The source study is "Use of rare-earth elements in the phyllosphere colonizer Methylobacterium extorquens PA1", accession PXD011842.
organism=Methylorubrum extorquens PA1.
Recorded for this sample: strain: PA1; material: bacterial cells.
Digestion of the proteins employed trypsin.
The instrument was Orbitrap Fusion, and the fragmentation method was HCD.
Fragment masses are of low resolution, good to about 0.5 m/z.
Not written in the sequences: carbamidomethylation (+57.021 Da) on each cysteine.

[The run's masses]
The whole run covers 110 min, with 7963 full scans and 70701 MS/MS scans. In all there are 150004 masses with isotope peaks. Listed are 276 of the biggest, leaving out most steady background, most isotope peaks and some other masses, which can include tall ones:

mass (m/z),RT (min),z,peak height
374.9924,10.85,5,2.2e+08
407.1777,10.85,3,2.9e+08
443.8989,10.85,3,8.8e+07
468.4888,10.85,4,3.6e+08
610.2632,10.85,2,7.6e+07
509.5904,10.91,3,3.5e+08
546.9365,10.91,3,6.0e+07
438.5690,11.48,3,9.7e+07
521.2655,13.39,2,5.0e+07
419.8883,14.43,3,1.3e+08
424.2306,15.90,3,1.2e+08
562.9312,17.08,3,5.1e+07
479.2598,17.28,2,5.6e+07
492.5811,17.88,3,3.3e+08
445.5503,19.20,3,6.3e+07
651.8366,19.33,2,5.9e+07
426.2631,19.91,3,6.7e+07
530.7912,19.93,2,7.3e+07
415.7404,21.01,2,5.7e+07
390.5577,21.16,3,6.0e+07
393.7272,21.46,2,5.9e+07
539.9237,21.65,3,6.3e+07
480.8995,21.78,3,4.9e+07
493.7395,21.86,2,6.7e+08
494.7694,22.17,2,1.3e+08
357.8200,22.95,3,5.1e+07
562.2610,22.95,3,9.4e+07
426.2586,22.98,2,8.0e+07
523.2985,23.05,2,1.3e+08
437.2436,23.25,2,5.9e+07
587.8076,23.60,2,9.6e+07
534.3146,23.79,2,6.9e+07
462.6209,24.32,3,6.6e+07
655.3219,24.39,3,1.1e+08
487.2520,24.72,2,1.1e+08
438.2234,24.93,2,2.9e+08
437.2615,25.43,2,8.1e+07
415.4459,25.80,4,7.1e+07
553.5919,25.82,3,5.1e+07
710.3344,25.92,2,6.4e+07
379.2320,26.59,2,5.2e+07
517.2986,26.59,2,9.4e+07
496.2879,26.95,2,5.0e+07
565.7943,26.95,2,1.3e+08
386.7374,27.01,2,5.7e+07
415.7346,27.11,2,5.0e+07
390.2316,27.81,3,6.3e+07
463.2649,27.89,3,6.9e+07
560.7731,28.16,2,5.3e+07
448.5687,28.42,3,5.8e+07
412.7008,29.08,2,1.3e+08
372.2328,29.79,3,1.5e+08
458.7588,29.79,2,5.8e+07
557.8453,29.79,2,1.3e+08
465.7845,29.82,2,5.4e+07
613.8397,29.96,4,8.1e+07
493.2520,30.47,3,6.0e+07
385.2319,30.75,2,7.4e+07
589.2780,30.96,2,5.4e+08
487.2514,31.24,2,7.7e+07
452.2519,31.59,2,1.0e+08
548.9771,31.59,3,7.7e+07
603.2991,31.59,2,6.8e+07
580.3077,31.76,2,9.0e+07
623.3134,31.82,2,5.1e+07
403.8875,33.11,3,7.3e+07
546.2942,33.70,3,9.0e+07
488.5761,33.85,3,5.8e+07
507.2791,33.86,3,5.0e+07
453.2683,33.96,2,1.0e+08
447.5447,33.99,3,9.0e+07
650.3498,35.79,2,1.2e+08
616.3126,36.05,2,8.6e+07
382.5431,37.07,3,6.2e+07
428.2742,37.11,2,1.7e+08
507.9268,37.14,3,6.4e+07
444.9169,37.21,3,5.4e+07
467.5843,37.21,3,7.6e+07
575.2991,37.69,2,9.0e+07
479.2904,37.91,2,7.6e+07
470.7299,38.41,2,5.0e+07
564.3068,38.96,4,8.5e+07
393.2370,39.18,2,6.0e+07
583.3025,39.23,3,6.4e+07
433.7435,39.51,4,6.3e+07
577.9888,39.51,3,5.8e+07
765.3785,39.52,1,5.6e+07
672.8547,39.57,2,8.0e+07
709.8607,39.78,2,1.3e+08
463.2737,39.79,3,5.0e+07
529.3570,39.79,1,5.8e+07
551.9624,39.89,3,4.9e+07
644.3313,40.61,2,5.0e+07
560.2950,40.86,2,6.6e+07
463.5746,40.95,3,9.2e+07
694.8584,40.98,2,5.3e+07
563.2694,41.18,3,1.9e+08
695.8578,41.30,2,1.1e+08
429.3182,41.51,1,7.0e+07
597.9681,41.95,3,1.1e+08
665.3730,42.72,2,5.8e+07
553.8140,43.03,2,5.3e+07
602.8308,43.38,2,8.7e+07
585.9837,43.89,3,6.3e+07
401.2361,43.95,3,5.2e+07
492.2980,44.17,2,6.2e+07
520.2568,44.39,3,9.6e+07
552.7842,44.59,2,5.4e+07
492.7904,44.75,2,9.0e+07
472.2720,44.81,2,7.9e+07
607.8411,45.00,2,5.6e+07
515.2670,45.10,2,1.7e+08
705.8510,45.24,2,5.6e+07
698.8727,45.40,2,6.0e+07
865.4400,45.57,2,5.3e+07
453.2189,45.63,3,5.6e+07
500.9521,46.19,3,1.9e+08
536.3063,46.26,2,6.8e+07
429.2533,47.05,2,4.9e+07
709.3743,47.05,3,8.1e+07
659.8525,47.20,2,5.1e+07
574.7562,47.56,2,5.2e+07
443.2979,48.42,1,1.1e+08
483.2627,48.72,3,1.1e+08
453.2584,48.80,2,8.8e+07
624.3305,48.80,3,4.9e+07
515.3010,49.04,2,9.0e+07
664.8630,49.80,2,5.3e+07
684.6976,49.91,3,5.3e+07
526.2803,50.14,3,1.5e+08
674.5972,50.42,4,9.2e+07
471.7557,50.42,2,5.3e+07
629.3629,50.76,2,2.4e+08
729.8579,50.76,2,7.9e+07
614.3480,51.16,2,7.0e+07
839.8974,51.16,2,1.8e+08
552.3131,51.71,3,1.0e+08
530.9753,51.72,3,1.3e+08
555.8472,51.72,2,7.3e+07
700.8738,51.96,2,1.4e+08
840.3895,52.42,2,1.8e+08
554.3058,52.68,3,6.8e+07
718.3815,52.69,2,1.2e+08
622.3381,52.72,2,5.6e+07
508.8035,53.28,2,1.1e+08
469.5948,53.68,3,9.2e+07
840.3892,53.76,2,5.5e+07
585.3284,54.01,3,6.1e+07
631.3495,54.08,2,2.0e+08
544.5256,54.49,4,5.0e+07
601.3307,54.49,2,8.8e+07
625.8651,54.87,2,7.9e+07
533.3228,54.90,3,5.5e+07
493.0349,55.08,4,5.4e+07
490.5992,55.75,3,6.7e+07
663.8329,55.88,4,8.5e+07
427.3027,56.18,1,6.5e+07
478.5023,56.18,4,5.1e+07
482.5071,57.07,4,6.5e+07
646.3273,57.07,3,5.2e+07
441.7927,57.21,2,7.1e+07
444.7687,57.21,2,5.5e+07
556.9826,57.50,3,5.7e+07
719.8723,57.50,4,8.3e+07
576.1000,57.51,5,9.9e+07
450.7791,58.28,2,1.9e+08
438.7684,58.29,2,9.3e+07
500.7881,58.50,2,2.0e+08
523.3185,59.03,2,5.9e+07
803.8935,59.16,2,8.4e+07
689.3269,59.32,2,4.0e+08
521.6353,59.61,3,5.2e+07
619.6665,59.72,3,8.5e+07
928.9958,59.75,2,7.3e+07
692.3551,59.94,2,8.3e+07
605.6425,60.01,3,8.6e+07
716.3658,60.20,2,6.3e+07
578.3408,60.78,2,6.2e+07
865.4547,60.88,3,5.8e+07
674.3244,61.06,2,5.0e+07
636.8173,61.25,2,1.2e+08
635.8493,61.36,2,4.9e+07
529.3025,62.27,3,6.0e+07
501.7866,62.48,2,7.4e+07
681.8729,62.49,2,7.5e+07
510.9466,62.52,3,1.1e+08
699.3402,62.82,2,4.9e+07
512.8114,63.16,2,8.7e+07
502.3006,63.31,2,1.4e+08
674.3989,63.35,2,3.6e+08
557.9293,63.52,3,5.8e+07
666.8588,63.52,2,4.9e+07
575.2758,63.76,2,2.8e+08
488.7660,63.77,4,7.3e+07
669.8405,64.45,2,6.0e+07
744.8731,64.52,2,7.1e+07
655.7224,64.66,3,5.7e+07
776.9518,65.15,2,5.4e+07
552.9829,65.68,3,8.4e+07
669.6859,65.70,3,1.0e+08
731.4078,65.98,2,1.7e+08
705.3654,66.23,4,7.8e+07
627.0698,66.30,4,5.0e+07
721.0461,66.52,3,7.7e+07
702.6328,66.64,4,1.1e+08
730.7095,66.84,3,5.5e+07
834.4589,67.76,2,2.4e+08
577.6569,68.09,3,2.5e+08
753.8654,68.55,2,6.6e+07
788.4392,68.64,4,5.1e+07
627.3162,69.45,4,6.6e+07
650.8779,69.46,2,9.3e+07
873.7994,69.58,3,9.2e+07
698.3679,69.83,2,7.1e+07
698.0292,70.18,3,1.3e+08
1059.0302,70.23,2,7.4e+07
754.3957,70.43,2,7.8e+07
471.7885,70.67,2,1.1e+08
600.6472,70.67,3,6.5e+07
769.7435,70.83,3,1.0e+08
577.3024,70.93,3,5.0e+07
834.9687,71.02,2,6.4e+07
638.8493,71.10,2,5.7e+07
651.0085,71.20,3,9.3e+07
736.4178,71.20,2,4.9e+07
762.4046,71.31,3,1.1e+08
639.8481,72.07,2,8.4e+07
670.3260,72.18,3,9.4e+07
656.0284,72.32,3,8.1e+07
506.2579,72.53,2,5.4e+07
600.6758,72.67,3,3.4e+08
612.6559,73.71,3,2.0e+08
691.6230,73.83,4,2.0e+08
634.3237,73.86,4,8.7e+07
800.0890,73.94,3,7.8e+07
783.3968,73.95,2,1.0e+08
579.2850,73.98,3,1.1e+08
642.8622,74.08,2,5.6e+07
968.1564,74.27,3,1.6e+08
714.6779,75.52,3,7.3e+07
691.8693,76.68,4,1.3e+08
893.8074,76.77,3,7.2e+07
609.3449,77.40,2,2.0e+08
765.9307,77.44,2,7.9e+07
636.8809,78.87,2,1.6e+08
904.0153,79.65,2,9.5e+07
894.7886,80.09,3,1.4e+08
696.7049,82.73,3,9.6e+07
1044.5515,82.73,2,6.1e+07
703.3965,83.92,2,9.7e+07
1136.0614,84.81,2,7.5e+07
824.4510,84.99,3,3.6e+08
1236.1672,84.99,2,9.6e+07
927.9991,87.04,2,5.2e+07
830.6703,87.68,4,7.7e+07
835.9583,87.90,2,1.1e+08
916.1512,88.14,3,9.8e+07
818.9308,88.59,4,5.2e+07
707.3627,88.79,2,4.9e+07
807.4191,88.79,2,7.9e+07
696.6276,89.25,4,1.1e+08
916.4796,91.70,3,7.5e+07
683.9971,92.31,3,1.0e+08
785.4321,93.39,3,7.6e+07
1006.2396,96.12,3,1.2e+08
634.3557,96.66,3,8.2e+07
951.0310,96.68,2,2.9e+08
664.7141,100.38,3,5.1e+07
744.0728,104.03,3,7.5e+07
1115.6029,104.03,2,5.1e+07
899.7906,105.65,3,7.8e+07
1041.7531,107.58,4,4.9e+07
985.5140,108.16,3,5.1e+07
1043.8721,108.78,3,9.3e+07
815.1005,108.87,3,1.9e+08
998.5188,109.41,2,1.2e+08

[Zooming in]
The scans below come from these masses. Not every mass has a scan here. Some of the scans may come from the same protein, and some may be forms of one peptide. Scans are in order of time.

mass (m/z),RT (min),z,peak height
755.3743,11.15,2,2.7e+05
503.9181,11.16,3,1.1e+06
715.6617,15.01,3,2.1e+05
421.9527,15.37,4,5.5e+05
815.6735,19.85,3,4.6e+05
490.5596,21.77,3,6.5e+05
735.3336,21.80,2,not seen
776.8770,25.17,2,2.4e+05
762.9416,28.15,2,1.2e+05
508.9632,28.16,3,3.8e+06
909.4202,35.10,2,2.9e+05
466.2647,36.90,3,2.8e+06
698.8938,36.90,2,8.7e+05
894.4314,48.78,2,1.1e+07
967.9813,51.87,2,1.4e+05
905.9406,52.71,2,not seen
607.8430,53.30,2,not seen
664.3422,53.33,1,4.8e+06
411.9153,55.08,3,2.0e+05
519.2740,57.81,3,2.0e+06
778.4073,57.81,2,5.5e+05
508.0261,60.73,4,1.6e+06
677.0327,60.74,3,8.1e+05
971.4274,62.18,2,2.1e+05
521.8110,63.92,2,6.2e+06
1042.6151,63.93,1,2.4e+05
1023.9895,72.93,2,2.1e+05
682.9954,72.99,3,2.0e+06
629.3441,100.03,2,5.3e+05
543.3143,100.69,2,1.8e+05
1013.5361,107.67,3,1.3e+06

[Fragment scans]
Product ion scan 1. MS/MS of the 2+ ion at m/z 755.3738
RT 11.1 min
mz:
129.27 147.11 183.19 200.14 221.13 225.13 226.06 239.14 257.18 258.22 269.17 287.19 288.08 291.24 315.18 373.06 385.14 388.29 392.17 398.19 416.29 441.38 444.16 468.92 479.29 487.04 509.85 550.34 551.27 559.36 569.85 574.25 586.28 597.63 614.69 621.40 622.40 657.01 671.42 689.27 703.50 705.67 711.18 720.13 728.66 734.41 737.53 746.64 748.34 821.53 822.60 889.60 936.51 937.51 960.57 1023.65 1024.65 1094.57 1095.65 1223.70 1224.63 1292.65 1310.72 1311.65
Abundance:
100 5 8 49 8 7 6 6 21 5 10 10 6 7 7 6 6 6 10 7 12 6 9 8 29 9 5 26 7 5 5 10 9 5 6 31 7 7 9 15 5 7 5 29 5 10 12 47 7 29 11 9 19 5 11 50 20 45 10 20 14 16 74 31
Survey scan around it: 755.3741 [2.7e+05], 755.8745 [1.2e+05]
Interpreted peaks: 129.27 = y1-18, 147.11 = y1, 183.19 = b2-17, 200.14 = b2, 269.17 = b3-18, 287.19 = b3, 291.24 = y3, 388.29 = a4, 392.17 = y4, 398.19 = b4-18, 416.29 = b4, 468.92 = y10^2+, 479.29 = y5, 550.34 = y6, 551.27 = y6 13C, 574.25 = b6, 621.40 = y7, 622.40 = y7 13C, 671.42 = b7-18, 689.27 = b7, 720.13 = y15^2+, 734.41 = y8, 746.64 = prec-18^2+, 748.34 = a8, 821.53 = y9, 822.60 = y9 13C, 889.60 = b9, 936.51 = y10, 937.51 = y10 13C, 960.57 = b10, 1023.65 = y11, 1024.65 = y11 13C, 1094.57 = y12, 1095.65 = y12 13C, 1223.70 = y13, 1224.63 = y13 13C, 1292.65 = y14-18, 1310.72 = y14, 1311.65 = y14 13C
Match: AKSEASDSIAASTGSK (high)
Protein: Uncharacterized protein (KEC54_25995, A0AAX3WGW8, Methylorubrum extorquens)

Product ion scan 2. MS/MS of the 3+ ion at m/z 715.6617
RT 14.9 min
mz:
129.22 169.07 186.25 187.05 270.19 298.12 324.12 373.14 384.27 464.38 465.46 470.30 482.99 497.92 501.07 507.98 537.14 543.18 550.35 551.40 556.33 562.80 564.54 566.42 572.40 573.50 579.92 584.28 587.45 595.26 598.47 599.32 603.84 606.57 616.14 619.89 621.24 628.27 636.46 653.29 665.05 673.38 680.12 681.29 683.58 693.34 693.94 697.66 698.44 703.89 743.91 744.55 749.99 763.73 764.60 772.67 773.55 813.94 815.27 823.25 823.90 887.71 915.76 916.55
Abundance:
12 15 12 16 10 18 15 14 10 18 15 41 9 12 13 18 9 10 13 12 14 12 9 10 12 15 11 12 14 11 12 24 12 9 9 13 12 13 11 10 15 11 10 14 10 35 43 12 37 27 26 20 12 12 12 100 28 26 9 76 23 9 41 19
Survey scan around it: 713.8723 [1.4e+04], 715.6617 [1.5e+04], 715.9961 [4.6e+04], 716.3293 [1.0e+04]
Interpreted peaks: 169.07 = b2-18, 187.05 = b2, 298.12 = b3-18, 373.14 = y3 or b4, 470.30 = y4, 501.07 = b5, 572.40 = y10^2+, 584.28 = b6-18, 636.46 = y11^2+, 665.05 = y12^2+, 693.34 = y13^2+, 743.91 = y14^2+, 772.67 = y15^2+, 823.25 = y16^2+, 915.76 = y18^2+
Match: EGEGQTGTGGQTDTREAPPEK (high)
Protein: Uncharacterized protein (KEC54_25995, A0AAX3WGW8, Methylorubrum extorquens)

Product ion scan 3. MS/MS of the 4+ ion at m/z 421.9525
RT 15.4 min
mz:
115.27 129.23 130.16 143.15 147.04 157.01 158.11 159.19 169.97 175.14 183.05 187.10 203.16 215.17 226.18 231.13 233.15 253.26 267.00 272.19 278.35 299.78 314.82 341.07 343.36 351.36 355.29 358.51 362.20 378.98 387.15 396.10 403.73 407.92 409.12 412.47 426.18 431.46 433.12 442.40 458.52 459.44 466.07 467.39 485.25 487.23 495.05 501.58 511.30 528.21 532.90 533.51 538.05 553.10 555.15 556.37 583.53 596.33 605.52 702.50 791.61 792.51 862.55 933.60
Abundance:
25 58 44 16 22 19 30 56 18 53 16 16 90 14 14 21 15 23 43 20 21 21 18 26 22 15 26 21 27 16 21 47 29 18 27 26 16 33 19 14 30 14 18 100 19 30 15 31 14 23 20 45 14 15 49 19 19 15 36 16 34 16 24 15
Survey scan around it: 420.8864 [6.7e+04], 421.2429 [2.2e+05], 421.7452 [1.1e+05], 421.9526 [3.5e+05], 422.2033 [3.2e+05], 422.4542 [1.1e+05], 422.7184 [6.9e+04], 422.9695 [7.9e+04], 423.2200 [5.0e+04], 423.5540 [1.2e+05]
Interpreted peaks: 129.23 = y1-18, 147.04 = y1, 203.16 = a2, 231.13 = b2, 362.20 = y3, 412.47 = b8^2+, 433.12 = b4, 467.39 = y9^2+, 532.90 = y10^2+, 583.53 = y11^2+, 605.52 = y5, 702.50 = y6-18, 791.61 = y7, 792.51 = y7 13C, 862.55 = y8, 933.60 = y9
Match: MVDSSTMAAADKDKSK (high)
Protein: Protein RecA (recA, A0A1S1P431, Methylorubrum extorquens)

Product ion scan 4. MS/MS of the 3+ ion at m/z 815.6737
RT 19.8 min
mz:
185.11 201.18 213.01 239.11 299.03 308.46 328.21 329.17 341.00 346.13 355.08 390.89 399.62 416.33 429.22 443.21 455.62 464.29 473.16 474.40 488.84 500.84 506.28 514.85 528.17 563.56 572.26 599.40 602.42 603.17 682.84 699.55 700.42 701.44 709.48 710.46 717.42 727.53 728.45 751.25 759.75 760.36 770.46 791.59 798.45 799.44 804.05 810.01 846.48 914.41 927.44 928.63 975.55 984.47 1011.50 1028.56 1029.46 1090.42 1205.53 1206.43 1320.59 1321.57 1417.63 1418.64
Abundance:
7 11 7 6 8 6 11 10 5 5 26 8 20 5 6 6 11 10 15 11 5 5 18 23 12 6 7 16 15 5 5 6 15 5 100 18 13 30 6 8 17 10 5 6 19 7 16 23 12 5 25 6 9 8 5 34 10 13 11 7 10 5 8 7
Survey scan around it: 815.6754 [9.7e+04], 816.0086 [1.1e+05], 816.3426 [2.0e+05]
Interpreted peaks: 399.62 = b7^2+, 416.33 = y4, 464.29 = b8^2+, 473.16 = y5, 514.85 = b9^2+, 528.17 = b4, 563.56 = b10^2+, 599.40 = b5, 602.42 = y6, 700.42 = y7-17 or y13-18^2+, 709.48 = y13^2+, 717.42 = y7, 727.53 = b6 or b13-17^2+, 759.75 = y14^2+, 770.46 = a7, 791.59 = b14-18^2+, 798.45 = b7, 799.44 = b7 13C, 810.01 = prec-18^3+, 846.48 = y8, 927.44 = b8, 928.63 = b8 13C, 975.55 = y9, 1011.50 = b9-17, 1028.56 = b9, 1029.46 = b9 13C, 1090.42 = y10, 1205.53 = y11, 1206.43 = y11 13C, 1320.59 = y12, 1321.57 = y12 13C, 1417.63 = y13, 1418.64 = y13 13C
Match: NREQAQAETPDDDEEDEGSGPR (high)
Protein: Peptidase M23B (TK0001_5153, A0A2N9AWS1, Methylorubrum extorquens)

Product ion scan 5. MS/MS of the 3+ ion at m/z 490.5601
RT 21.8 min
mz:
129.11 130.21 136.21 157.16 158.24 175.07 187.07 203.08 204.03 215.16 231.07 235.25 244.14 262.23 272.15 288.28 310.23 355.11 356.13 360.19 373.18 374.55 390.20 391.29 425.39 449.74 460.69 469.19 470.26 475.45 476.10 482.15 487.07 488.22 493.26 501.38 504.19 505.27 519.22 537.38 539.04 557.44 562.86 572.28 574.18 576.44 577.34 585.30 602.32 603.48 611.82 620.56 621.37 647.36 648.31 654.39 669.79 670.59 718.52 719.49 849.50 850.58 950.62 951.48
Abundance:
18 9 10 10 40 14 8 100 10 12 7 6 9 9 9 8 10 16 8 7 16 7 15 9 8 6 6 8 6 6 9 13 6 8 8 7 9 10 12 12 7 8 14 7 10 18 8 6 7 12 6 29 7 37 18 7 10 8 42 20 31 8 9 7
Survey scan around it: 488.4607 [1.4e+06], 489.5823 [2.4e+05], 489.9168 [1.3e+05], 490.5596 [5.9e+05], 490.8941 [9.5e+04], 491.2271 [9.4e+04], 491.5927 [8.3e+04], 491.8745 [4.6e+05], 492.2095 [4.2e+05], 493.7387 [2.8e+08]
Relative to scan 3, this peptide measures about 215.12 Da lighter. The peaks in common include scan 3's b2. Shifted by that mass, divided by the ion's charge: scan 3's y5 to 390.20 (y3 here), y7 to 576.44 (y5 here), y8 to 647.36 (y6 here), y9 to 718.52 (y7 here), y10^2+ to 425.39 (y8^2+ here).
Interpreted peaks: 129.11 = y1-18, 203.08 = a2, 231.07 = b2, 244.14 = y2-18, 262.23 = y2, 373.18 = y3-17, 390.20 = y3, 425.39 = y8^2+, 476.10 = y9^2+, 488.22 = y4-17, 505.27 = y4, 519.22 = y10^2+, 562.86 = y11^2+, 576.44 = y5, 577.34 = y5 13C, 620.56 = y12^2+, 647.36 = y6, 648.31 = y6 13C, 669.79 = y13^2+, 718.52 = y7, 719.49 = y7 13C, 849.50 = y8, 850.58 = y8 13C, 950.62 = y9
Match: MVDSSTMAAADKDK (high)
Protein: Protein RecA (recA, A0A1S1P431, Methylorubrum extorquens)

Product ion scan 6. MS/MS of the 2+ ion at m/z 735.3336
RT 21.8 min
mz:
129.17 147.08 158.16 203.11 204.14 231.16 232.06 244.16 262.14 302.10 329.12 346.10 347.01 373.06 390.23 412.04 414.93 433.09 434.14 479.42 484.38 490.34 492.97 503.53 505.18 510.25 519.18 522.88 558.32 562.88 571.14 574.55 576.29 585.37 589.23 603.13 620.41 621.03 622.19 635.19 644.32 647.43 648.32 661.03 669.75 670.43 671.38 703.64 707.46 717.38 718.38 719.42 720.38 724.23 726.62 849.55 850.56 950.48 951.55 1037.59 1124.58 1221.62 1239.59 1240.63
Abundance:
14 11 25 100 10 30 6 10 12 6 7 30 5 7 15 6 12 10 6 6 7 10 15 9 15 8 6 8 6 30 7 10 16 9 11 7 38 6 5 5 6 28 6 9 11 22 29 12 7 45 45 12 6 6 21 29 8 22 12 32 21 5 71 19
The same neutral mass as scan 5, at another charge and at about the same time. The peaks in common include scan 5's y6, y7, y8, y9, y10^2+, y11^2+, y12^2+ and y13^2+.
Interpreted peaks: 129.17 = y1-18, 147.08 = y1, 203.11 = a2, 231.16 = b2, 244.16 = y2-18, 262.14 = y2, 329.12 = b3-17, 346.10 = b3, 390.23 = y3, 433.09 = b4, 505.18 = y4, 510.25 = y10-18^2+, 519.18 = y10^2+, 558.32 = y5-18, 562.88 = y11^2+, 576.29 = y5, 603.13 = b6-18, 620.41 = y12^2+, 647.43 = y6, 648.32 = y6 13C, 669.75 = y13^2+, 718.38 = y7, 719.42 = y7 13C, 724.23 = a7, 726.62 = prec-18^2+, 849.55 = y8, 850.56 = y8 13C, 950.48 = y9, 951.55 = y9 13C, 1037.59 = y10, 1124.58 = y11, 1221.62 = y12-18, 1239.59 = y12, 1240.63 = y12 13C
Match: MVDSSTMAAADKDK (high)
Protein: Protein RecA (recA, A0A1S1P431, Methylorubrum extorquens)

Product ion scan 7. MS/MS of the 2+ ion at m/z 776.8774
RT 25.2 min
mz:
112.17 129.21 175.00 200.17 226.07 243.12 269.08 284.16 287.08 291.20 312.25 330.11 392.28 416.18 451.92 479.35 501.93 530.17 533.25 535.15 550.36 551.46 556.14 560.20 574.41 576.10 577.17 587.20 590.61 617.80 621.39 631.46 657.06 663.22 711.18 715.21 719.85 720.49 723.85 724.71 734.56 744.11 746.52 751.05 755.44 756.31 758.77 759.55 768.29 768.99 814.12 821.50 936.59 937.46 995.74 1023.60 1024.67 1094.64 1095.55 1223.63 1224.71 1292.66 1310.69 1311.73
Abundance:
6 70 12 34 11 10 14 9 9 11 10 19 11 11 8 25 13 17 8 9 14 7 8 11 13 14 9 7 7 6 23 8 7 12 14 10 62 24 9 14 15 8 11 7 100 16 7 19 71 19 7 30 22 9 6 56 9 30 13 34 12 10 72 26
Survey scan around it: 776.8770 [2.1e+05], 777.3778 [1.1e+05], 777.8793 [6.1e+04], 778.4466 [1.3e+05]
Against scan 1, the neutral mass is about 43.01 Da heavier. Recurring here: that scan's y8, y9, y10, y11, y12, y13, y14 and y15^2+. Moved by the same mass: scan 1's b2 to 243.12, b3 to 330.11.
Interpreted peaks: 129.21 = y1-18, 243.12 = b2, 291.20 = y3, 312.25 = b3-18, 330.11 = b3, 392.28 = y4, 479.35 = y5, 533.25 = y6-17, 550.36 = y6, 621.39 = y7, 719.85 = y15^2+, 734.56 = y8, 768.29 = prec-18^2+, 821.50 = y9, 936.59 = y10, 937.46 = y10 13C, 1023.60 = y11, 1024.67 = y11 13C, 1094.64 = y12, 1095.55 = y12 13C, 1223.63 = y13, 1224.71 = y13 13C, 1292.66 = y14-18, 1310.69 = y14, 1311.73 = y14 13C
Match: [Carbamyl]-AKSEASDSIAASTGSK (medium); else AK[Carbamyl]SEASDSIAASTGSK (very low)
Protein: Uncharacterized protein (KEC54_25995, A0AAX3WGW8, Methylorubrum extorquens)

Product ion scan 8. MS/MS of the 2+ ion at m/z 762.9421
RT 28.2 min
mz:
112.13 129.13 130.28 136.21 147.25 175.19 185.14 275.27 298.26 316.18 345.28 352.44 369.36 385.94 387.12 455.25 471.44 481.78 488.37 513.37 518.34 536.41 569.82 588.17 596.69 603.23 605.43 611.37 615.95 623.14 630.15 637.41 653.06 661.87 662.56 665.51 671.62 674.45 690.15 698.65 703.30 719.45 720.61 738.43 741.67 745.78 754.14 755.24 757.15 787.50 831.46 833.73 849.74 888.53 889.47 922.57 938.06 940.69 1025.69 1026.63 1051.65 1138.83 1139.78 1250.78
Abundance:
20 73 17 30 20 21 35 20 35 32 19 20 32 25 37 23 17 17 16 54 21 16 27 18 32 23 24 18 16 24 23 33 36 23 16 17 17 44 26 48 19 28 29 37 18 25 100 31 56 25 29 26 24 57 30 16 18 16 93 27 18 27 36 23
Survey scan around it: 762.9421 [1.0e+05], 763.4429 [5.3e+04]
Interpreted peaks: 129.13 = y1-18, 147.25 = y1, 175.19 = a2, 185.14 = b2-18, 275.27 = y2, 298.26 = b3-18, 316.18 = b3, 387.12 = b4, 513.37 = y9^2+, 569.82 = y10^2+, 603.23 = y5, 605.43 = y11^2+, 637.41 = b6, 661.87 = y12^2+, 674.45 = y6, 690.15 = b13^2+, 738.43 = b7, 754.14 = prec-18^2+, 787.50 = y7, 888.53 = y8, 889.47 = y8 13C, 922.57 = b9, 1025.69 = y9, 1026.63 = y9 13C, 1051.65 = b10, 1250.78 = b12
Match: TTLALHTIAEAQKK (high)
Protein: Protein RecA (recA, A0A1S1P431, Methylorubrum extorquens)

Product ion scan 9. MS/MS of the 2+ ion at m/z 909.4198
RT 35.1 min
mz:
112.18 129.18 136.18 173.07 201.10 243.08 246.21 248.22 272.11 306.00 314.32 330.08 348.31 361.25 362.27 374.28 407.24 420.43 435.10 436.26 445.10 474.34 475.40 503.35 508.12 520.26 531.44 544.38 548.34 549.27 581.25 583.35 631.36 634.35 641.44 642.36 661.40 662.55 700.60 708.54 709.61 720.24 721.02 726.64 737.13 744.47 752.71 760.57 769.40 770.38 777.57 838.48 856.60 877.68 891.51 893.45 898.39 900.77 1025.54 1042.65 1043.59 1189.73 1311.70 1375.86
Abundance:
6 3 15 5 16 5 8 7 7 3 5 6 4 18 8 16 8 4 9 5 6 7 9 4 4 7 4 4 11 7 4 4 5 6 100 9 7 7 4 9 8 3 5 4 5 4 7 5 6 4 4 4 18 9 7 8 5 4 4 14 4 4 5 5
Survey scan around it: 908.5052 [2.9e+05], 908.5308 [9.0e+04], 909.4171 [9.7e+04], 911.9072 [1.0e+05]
Interpreted peaks: 173.07 = a2, 201.10 = b2, 246.21 = y2, 314.32 = b3, 374.28 = y3, 544.38 = y5, 641.44 = y6, 642.36 = y6 13C, 769.40 = y7, 838.48 = y8-18, 856.60 = y8, 1025.54 = y10-17, 1042.65 = y10, 1043.59 = y10 13C, 1189.73 = y11
Match: AEIEGEM[Oxidation]GESQPGLQAR (high)
Protein: Protein RecA (recA, A0A1S1P431, Methylorubrum extorquens)

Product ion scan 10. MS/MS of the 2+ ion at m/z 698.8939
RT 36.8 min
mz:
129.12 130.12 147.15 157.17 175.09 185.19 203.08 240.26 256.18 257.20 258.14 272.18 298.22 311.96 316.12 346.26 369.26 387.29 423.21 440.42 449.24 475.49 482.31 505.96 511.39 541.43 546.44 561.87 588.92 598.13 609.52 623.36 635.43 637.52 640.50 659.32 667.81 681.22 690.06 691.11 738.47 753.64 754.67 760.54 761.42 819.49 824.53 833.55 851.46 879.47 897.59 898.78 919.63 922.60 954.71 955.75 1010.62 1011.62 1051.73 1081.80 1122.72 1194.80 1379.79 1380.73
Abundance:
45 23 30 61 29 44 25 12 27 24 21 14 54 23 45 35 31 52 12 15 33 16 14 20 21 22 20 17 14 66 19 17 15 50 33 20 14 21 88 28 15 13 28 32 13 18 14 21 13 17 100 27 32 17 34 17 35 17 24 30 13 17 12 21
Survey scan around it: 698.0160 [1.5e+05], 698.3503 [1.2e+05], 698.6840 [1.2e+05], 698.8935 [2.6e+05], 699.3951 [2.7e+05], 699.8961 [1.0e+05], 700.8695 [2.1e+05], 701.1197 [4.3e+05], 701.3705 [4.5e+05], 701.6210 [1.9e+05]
Against scan 8, this peptide measures about 128.10 Da lighter. Recurring here: scan 8's b3, b4, b6, b7, b9, b10 and y1. Moved by the same mass: scan 8's b12 to 1122.72 (b11 here), y6 to 546.44 (y5 here), y7 to 659.32 (y6 here), y8 to 760.54 (y7 here), y9 to 897.59 (y8 here).
Interpreted peaks: 129.12 = y1-18, 147.15 = y1, 175.09 = a2, 185.19 = b2-18, 203.08 = b2, 298.22 = b3-18, 316.12 = b3, 346.26 = y3, 369.26 = b4-18, 387.29 = b4, 440.42 = y8-18^2+, 449.24 = y8^2+, 482.31 = b5-18, 505.96 = y9^2+, 541.43 = y10^2+, 546.44 = y5, 561.87 = b11^2+, 588.92 = y11-18^2+, 598.13 = y11^2+, 637.52 = b6, 659.32 = y6, 690.06 = prec-18^2+, 738.47 = b7, 760.54 = y7, 761.42 = y7 13C, 833.55 = b8-18, 851.46 = b8, 897.59 = y8, 898.78 = y8 13C, 922.60 = b9, 1010.62 = y9, 1011.62 = y9 13C, 1051.73 = b10, 1081.80 = y10, 1122.72 = b11, 1194.80 = y11
Match: TTLALHTIAEAQK (high)
Protein: Protein RecA (recA, A0A1S1P431, Methylorubrum extorquens)

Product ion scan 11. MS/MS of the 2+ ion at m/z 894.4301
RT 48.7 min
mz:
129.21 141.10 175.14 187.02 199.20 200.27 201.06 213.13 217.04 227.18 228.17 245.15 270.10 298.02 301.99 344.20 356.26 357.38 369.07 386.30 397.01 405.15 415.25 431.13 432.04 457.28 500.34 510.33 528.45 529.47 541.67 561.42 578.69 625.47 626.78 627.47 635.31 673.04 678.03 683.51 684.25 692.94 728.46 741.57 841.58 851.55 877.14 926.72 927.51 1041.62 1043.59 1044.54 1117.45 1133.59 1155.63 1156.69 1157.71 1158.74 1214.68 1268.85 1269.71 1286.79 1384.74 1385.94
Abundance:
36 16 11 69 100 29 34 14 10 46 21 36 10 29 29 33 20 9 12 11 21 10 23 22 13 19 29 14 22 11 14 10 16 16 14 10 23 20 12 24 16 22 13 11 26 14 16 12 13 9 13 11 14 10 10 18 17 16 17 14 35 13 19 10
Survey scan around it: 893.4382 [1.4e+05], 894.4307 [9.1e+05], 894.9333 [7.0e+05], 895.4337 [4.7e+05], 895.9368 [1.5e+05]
Interpreted peaks: 199.20 = a2, 201.06 = y2-18, 227.18 = b2, 356.26 = b3, 405.15 = y4, 457.28 = b4, 500.34 = a5, 510.33 = b5-18, 528.45 = b5, 1155.63 = b11, 1268.85 = b12
Match: ILETAKPTADDLDEGEA (fairly high)
Protein: Protein RecA (recA, A0A1S1P431, Methylorubrum extorquens)

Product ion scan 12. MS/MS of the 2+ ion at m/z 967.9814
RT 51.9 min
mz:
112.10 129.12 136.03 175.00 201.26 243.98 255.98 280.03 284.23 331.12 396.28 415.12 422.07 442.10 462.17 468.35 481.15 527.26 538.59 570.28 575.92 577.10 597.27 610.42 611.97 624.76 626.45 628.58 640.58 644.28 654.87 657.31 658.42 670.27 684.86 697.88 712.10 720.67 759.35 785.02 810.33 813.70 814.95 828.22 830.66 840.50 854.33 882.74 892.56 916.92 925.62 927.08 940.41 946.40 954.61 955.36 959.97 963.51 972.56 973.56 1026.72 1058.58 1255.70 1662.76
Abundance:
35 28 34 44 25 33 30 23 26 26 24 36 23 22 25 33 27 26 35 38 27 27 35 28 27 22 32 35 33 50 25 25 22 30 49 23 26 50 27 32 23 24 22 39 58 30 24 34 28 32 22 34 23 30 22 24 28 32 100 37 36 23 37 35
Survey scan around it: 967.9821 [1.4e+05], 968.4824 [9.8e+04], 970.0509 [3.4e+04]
Interpreted peaks: 255.98 = b3, 280.03 = y3, 396.28 = b5-18, 626.45 = b7-18, 628.58 = b13^2+, 644.28 = b7, 684.86 = b14^2+, 720.67 = b15^2+, 785.02 = b16^2+, 840.50 = y17^2+, 954.61 = b10-18, 959.97 = prec-17^2+, 963.51 = y10, 972.56 = b10, 973.56 = b10 13C, 1255.70 = b13
Match: AALTGETTKVPADLAESSSS (fairly high)
Protein: Uncharacterized protein (KEC54_13825, A0A2N9AIG1, Methylorubrum extorquens)

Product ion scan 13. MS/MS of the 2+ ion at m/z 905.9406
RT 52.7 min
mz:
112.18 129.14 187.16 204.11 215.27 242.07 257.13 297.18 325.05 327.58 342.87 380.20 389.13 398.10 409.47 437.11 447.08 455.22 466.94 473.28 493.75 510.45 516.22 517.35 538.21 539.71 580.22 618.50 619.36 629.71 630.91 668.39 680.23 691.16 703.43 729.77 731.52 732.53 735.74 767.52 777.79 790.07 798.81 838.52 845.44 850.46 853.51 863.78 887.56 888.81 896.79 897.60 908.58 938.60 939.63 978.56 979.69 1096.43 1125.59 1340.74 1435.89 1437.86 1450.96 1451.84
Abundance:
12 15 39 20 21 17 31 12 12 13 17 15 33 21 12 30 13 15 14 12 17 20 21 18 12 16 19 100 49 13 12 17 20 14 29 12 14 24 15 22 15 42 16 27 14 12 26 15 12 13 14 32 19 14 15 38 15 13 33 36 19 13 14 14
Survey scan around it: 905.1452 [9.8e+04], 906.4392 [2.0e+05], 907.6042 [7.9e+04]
Interpreted peaks: 129.14 = y1-18, 187.16 = a2, 204.11 = y2, 215.27 = b2, 389.13 = y4, 517.35 = y6, 668.39 = b7-18, 703.43 = y8, 790.07 = y17-18^2+, 850.46 = y9, 887.56 = b9-17, 978.56 = y11, 979.69 = y11 13C, 1125.59 = y12, 1340.74 = y15
Match: TLQQGSAFAGFGEGAGQGK (high)
Protein: Peptidase M23B (TK0001_5153, A0A2N9AWS1, Methylorubrum extorquens)

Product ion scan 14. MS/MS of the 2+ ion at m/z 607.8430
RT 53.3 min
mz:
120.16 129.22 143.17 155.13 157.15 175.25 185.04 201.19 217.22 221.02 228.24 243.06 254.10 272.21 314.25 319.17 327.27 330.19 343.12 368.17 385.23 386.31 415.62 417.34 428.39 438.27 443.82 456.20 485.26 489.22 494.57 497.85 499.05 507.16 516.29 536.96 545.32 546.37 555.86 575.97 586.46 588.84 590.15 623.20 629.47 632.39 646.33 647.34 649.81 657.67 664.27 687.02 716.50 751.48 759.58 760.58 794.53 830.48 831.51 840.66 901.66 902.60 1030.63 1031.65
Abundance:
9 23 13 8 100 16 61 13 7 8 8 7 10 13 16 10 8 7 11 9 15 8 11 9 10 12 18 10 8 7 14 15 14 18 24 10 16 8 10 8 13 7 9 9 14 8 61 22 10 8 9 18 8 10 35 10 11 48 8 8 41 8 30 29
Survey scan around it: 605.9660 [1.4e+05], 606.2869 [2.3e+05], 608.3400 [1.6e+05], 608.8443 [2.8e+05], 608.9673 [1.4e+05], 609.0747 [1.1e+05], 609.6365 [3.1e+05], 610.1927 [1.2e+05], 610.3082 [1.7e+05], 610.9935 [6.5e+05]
Interpreted peaks: 157.15 = a2, 175.25 = y1, 185.04 = b2, 314.25 = b3, 385.23 = b4, 417.34 = y3, 438.27 = b5-18, 456.20 = b5, 545.32 = y4, 646.33 = y5, 647.34 = y5 13C, 759.58 = y6, 760.58 = y6 13C, 830.48 = y7, 831.51 = y7 13C, 901.66 = y8, 902.60 = y8 13C, 1030.63 = y9
Match: AIEAALTQIER (high)
Protein: Protein RecA (recA, A0A1S1P431, Methylorubrum extorquens)

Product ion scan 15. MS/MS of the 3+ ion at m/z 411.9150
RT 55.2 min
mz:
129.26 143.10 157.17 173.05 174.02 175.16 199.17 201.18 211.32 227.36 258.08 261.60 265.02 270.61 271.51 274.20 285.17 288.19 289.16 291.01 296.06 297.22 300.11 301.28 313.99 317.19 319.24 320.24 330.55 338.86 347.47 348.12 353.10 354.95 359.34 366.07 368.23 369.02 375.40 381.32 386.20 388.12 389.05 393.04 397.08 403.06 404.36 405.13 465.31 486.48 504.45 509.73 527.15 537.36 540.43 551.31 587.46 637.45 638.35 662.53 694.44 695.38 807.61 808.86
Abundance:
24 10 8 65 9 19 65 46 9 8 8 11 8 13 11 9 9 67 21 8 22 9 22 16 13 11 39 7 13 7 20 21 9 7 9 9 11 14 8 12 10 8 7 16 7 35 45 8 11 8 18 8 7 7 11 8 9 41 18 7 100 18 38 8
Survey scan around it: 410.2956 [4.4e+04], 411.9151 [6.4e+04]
Interpreted peaks: 157.17 = y1-18, 175.16 = y1, 199.17 = a2, 227.36 = b2, 270.61 = b5^2+ or y4^2+, 288.19 = y2, 319.24 = y5^2+, 348.12 = b7^2+ or y6^2+, 386.20 = y3-17, 403.06 = y3, 404.36 = y7^2+, 504.45 = y9^2+, 540.43 = b5 or y4, 637.45 = y5, 638.35 = y5 13C, 694.44 = y6 or b7, 807.61 = y7
Match: ILSLIGPHDLR (high)
Protein: Acyl--CoA ligase (KEC54_23375, A0AAX3WD78, Methylorubrum extorquens)

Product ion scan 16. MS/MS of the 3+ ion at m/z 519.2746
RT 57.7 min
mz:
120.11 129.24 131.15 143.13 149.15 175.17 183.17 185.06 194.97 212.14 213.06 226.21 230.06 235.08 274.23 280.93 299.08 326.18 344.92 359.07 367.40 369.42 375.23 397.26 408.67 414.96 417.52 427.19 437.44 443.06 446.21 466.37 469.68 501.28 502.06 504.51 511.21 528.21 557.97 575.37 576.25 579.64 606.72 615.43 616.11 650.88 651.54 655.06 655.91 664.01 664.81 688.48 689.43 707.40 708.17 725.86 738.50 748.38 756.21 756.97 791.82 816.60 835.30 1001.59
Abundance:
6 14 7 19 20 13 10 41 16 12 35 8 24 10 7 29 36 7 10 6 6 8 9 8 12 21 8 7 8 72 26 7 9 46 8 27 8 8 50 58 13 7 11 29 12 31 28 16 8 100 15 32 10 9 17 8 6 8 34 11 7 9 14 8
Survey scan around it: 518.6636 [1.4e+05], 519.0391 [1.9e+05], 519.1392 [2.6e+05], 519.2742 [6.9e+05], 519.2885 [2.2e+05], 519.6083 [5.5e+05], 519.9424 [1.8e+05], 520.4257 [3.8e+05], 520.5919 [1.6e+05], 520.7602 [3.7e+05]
Interpreted peaks: 175.17 = y1, 212.14 = b2-18, 213.06 = b2-17, 230.06 = b2, 299.08 = a3, 344.92 = y6^2+, 375.23 = y3, 408.67 = y7^2+, 443.06 = y12^3+, 446.21 = y4, 501.28 = y9^2+, 557.97 = y10^2+, 575.37 = y5, 576.25 = y5 13C, 615.43 = y11^2+, 655.06 = y12-18^2+, 664.01 = y12^2+, 688.48 = y6, 689.43 = y6 13C, 816.60 = y7, 1001.59 = y9
Match: DNPDIANKIEASIR (high)
Protein: Protein RecA (recA, A0A1S1P431, Methylorubrum extorquens)

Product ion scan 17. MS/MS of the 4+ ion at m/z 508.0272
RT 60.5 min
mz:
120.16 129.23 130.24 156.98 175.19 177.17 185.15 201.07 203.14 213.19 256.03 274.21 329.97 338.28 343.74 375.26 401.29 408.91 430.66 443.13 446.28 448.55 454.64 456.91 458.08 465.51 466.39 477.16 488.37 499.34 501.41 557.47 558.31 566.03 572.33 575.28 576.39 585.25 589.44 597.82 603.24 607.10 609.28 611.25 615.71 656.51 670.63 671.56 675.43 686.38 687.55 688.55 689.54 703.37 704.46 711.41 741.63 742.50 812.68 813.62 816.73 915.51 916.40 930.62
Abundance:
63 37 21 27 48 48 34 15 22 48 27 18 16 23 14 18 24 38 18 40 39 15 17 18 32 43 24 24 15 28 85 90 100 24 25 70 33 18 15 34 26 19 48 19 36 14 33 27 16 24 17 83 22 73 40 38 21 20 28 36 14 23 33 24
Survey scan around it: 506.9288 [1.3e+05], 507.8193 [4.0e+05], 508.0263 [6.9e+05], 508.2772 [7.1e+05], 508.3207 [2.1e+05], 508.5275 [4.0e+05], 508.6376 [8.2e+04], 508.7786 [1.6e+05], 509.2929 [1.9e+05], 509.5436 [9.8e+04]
Compared with scan 16, the neutral mass is about 473.28 Da heavier. Recurring here: scan 16's y4, y5, y6, y7, y7^2+, y9^2+, y11^2+ and y12^3+. Moved by the same mass: scan 16's b2 to 703.37 (b6 here).
Interpreted peaks: 120.16 = imm. F, 175.19 = y1, 177.17 = a2, 375.26 = y3, 408.91 = y7^2+, 443.13 = y12^3+, 446.28 = y4, 501.41 = y9^2+, 572.33 = b5-17, 575.28 = y5, 576.39 = y5 13C, 589.44 = b5, 609.28 = y16^3+, 615.71 = y11^2+, 686.38 = b6-17, 688.55 = y6, 689.54 = y6 13C, 703.37 = b6, 704.46 = b6 13C, 816.73 = y7, 915.51 = b8, 930.62 = y8
Match: GFLRDNPDIANKIEASIR (high)
Protein: Protein RecA (recA, A0A1S1P431, Methylorubrum extorquens)

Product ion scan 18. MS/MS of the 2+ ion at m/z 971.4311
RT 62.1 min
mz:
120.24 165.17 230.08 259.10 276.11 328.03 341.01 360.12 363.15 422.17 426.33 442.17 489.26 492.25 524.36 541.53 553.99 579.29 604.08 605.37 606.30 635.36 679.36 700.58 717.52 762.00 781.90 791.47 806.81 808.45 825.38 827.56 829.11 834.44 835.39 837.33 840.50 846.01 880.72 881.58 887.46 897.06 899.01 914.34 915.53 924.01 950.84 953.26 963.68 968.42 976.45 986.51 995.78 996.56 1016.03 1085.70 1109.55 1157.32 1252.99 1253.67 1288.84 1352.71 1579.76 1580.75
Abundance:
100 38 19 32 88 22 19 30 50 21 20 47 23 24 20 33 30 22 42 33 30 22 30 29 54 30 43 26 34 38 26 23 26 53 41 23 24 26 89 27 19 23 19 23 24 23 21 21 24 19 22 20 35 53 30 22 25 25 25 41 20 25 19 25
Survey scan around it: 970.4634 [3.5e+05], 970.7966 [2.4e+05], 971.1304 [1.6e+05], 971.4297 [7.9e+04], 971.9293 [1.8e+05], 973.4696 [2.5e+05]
Interpreted peaks: 259.10 = b2-17, 276.11 = b2, 360.12 = y3, 363.15 = b3, 442.17 = b4-18, 489.26 = y4, 604.08 = y5, 717.52 = y6, 834.44 = b8, 880.72 = y7, 881.58 = y7 13C, 995.78 = y8, 1579.76 = y14
Match: FQSPDDGSIDYLDEQGR (high)
Protein: Peptidase M23B (TK0001_5153, A0A2N9AWS1, Methylorubrum extorquens)

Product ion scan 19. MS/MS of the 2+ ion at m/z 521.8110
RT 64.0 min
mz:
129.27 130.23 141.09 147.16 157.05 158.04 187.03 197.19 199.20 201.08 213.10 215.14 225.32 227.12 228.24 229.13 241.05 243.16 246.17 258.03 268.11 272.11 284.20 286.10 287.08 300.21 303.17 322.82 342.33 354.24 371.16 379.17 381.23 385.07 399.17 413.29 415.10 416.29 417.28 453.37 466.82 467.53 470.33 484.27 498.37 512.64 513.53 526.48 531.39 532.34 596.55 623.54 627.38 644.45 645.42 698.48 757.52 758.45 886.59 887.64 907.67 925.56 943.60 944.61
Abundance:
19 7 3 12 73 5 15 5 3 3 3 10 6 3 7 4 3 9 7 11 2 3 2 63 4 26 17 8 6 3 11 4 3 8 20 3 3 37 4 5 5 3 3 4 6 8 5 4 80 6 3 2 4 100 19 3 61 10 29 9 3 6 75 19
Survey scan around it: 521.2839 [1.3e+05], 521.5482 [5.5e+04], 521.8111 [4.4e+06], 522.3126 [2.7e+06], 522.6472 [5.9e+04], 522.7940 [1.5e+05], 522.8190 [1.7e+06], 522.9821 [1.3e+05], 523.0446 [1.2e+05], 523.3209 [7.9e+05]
Interpreted peaks: 129.27 = a2 or y1-18, 147.16 = y1, 157.05 = b2, 228.24 = y2-18, 246.17 = y2, 268.11 = b3-18, 286.10 = b3, 303.17 = y3, 322.82 = y6^2+, 381.23 = b4-18, 399.17 = b4, 416.29 = y4, 417.28 = y4 13C, 531.39 = y5, 532.34 = y5 13C, 644.45 = y6, 645.42 = y6 13C, 757.52 = y7, 758.45 = y7 13C, 886.59 = y8, 887.64 = y8 13C, 925.56 = y9-18, 943.60 = y9, 944.61 = y9 13C
Match: VGELIDLGVK (high)
Protein: Protein RecA (recA, A0A1S1P431, Methylorubrum extorquens)

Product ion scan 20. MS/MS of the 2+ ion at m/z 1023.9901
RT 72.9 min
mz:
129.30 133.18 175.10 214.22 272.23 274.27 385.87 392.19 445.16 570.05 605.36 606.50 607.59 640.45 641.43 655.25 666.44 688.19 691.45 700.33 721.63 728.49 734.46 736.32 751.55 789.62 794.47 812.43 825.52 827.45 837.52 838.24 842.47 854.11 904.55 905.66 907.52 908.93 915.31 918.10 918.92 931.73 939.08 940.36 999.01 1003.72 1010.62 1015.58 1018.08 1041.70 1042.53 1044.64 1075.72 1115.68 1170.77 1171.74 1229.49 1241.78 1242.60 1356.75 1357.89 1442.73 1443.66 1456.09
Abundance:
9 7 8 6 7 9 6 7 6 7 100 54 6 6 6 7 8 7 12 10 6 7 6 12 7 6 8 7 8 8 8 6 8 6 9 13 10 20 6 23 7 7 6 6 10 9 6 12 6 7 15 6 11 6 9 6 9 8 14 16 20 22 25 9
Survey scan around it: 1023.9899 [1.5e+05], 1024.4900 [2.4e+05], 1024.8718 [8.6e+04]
Interpreted peaks: 175.10 = y1, 214.22 = b3, 392.19 = y3-17, 445.16 = b5, 605.36 = y5, 691.45 = b7, 728.49 = y13^2+, 837.52 = y15^2+, 904.55 = y8, 1041.70 = y9, 1170.77 = y10, 1171.74 = y10 13C, 1241.78 = y11, 1356.75 = y12, 1442.73 = b14, 1443.66 = b14 13C
Match: GGVCAFVDAEHALDPVYAR (high)
Protein: Protein RecA (recA, A0A1S1P431, Methylorubrum extorquens)

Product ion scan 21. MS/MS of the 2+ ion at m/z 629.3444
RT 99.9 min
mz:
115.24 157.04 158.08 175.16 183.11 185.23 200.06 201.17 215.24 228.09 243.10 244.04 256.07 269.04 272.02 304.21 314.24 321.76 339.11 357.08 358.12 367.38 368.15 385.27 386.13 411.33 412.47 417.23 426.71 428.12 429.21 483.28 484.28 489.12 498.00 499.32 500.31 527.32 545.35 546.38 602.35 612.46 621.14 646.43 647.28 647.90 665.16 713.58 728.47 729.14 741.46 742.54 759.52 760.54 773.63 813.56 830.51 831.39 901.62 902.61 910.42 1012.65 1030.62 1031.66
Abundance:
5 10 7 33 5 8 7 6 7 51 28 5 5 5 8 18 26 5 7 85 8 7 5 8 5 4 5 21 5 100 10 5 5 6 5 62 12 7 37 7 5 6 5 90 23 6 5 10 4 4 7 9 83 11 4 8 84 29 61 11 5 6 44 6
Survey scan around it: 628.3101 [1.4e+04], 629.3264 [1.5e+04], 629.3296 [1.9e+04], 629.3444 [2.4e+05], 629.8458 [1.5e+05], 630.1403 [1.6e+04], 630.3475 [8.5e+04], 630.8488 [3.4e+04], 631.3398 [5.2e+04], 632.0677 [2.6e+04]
Relative to scan 14, the neutral mass is about 43.00 Da heavier. Recurring here: scan 14's y1, y3, y4, y5, y6, y7, y8 and y9. Moved by the same mass: scan 14's b2 to 228.09, b3 to 357.08, b4 to 428.12, b5 to 499.32.
Interpreted peaks: 115.24 = b1, 175.16 = y1, 228.09 = b2, 304.21 = y2, 357.08 = b3, 358.12 = b3 13C, 417.23 = y3, 428.12 = b4, 429.21 = b4 13C, 499.32 = b5, 500.31 = b5 13C, 527.32 = y4-18, 545.35 = y4, 546.38 = y4 13C, 612.46 = b6, 646.43 = y5, 647.28 = y5 13C, 713.58 = b7, 741.46 = y6-18, 742.54 = y6-17, 759.52 = y6, 760.54 = y6 13C, 830.51 = y7, 831.39 = y7 13C, 901.62 = y8, 902.61 = y8 13C, 1012.65 = y9-18, 1030.62 = y9, 1031.66 = y9 13C
Match: [Carbamyl]-AIEAALTQIER (fairly high)
Protein: Protein RecA (recA, A0A1S1P431, Methylorubrum extorquens)

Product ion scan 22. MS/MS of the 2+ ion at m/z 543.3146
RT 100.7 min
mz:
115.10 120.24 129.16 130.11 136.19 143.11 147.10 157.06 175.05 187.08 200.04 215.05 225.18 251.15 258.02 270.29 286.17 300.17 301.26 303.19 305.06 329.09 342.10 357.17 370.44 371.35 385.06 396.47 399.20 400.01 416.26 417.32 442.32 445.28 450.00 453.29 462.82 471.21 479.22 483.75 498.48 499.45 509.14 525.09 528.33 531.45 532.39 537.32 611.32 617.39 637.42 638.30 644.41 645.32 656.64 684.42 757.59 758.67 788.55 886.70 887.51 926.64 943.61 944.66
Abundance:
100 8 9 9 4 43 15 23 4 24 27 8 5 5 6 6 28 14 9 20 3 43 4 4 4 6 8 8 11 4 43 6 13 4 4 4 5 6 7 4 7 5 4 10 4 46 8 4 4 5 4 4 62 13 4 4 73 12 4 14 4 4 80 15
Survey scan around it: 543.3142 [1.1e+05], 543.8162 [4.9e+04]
Relative to scan 19, the neutral mass is about 43.01 Da heavier. Shared peaks include scan 19's y1, y3, y4, y5, y6, y7, y8 and y9. Moved by the same mass: scan 19's b2 to 200.04, b3 to 329.09, b4 to 442.32.
Interpreted peaks: 115.10 = a1, 129.16 = y1-18, 130.11 = y1-17, 143.11 = b1, 147.10 = y1, 200.04 = b2, 286.17 = y3-17, 303.19 = y3, 329.09 = b3, 399.20 = y4-17, 400.01 = y4-17 13C, 416.26 = y4, 417.32 = y4 13C, 442.32 = b4, 531.45 = y5, 532.39 = y5 13C, 537.32 = b5-18, 644.41 = y6, 645.32 = y6 13C, 757.59 = y7, 758.67 = y7 13C, 886.70 = y8, 887.51 = y8 13C, 943.61 = y9, 944.66 = y9 13C
Match: [Carbamyl]-VGELIDLGVK (fairly high)
Protein: Protein RecA (recA, A0A1S1P431, Methylorubrum extorquens)

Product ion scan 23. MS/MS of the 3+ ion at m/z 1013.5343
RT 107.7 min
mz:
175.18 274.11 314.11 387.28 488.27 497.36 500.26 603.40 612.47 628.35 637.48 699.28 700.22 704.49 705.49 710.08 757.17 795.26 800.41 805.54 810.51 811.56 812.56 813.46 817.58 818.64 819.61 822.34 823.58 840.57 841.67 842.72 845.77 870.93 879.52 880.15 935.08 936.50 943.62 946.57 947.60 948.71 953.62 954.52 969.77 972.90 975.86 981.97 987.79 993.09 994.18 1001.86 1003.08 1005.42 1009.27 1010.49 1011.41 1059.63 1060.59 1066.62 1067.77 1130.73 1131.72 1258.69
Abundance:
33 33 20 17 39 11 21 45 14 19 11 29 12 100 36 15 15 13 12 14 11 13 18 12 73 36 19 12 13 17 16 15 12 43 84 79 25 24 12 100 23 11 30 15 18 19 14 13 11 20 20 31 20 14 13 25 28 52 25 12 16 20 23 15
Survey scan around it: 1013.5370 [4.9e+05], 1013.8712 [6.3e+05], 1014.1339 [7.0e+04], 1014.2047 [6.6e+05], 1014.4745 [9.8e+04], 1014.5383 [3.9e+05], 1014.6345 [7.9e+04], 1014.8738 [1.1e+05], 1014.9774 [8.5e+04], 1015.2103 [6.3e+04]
Interpreted peaks: 175.18 = y1, 274.11 = y2, 387.28 = y3, 488.27 = y4, 497.36 = b5, 603.40 = y5, 612.47 = b6, 704.49 = y6, 705.49 = y6 13C, 817.58 = y7, 818.64 = y7 13C, 840.57 = b8, 879.52 = y16^2+, 943.62 = y17^2+, 946.57 = y8, 947.60 = y8 13C, 953.62 = b9, 954.52 = b9 13C, 1059.63 = y9, 1060.59 = y9 13C, 1066.62 = b10, 1130.73 = y10, 1258.69 = y11
Match: LGVNLDDLLISQPDTGEQALEITDTLVR (high)
Protein: Protein RecA (recA, A0A1S1P431, Methylorubrum extorquens)

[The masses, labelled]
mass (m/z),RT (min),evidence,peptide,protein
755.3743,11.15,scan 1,AKSEASDSIAASTGSK,Uncharacterized protein (A0AAX3WGW8)
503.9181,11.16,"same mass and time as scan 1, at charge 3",AKSEASDSIAASTGSK,Uncharacterized protein (A0AAX3WGW8)
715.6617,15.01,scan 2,EGEGQTGTGGQTDTREAPPEK,Uncharacterized protein (A0AAX3WGW8)
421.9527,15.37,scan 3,MVDSSTMAAADKDKSK,recA
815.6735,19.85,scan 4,NREQAQAETPDDDEEDEGSGPR,Peptidase M23B (A0A2N9AWS1)
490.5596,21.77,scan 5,MVDSSTMAAADKDK,recA
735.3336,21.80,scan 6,MVDSSTMAAADKDK,recA
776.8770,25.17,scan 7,[Carbamyl]-AKSEASDSIAASTGSK (site uncertain),Uncharacterized protein (A0AAX3WGW8)
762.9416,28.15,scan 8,TTLALHTIAEAQKK,recA
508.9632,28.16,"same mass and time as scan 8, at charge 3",TTLALHTIAEAQKK,recA
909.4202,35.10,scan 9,AEIEGEM[Oxidation]GESQPGLQAR,recA
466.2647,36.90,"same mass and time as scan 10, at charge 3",TTLALHTIAEAQK,recA
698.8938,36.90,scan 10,TTLALHTIAEAQK,recA
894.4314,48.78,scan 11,ILETAKPTADDLDEGEA,recA
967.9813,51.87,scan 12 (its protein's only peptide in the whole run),AALTGETTKVPADLAESSSS,Uncharacterized protein (A0A2N9AIG1) (rests on one peptide)
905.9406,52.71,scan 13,TLQQGSAFAGFGEGAGQGK,Peptidase M23B (A0A2N9AWS1)
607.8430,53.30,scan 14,AIEAALTQIER,recA
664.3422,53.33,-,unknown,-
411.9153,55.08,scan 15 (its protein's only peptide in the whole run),ILSLIGPHDLR,Acyl--CoA ligase (A0AAX3WD78) (rests on one peptide)
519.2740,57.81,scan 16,DNPDIANKIEASIR,recA
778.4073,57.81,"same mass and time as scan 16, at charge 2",DNPDIANKIEASIR,recA
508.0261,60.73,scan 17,GFLRDNPDIANKIEASIR,recA
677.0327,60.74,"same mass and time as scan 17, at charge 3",GFLRDNPDIANKIEASIR,recA
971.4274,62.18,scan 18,FQSPDDGSIDYLDEQGR,Peptidase M23B (A0A2N9AWS1)
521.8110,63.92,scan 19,VGELIDLGVK,recA
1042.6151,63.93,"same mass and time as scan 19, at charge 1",VGELIDLGVK,recA
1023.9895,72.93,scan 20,GGVCAFVDAEHALDPVYAR,recA
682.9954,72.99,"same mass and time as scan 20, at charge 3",GGVCAFVDAEHALDPVYAR,recA
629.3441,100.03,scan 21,[Carbamyl]-AIEAALTQIER,recA
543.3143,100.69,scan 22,[Carbamyl]-VGELIDLGVK,recA
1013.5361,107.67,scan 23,LGVNLDDLLISQPDTGEQALEITDTLVR,recA

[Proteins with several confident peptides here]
- Scans 1, 2 and 7: 2 peptides of Uncharacterized protein (KEC54_25995, A0AAX3WGW8, Methylorubrum extorquens). These scans cover residues 38-53 and 60-80 of its 128 residues.
- Scans 3, 5, 6, 8, 9, 10, 11, 14, 16, 17, 19, 20, 21, 22 and 23: 12 peptides of Protein RecA (recA, A0A1S1P431, Methylorubrum extorquens). These scans cover residues 8-34, 89-121, 123-150, 169-185, 287-296, 323-340 and 350-366 of its 366 residues.
- Scans 4, 13 and 18: 3 peptides of Peptidase M23B (TK0001_5153, A0A2N9AWS1, Methylorubrum extorquens). These scans cover residues 247-265, 406-427 and 506-522 of its 697 residues.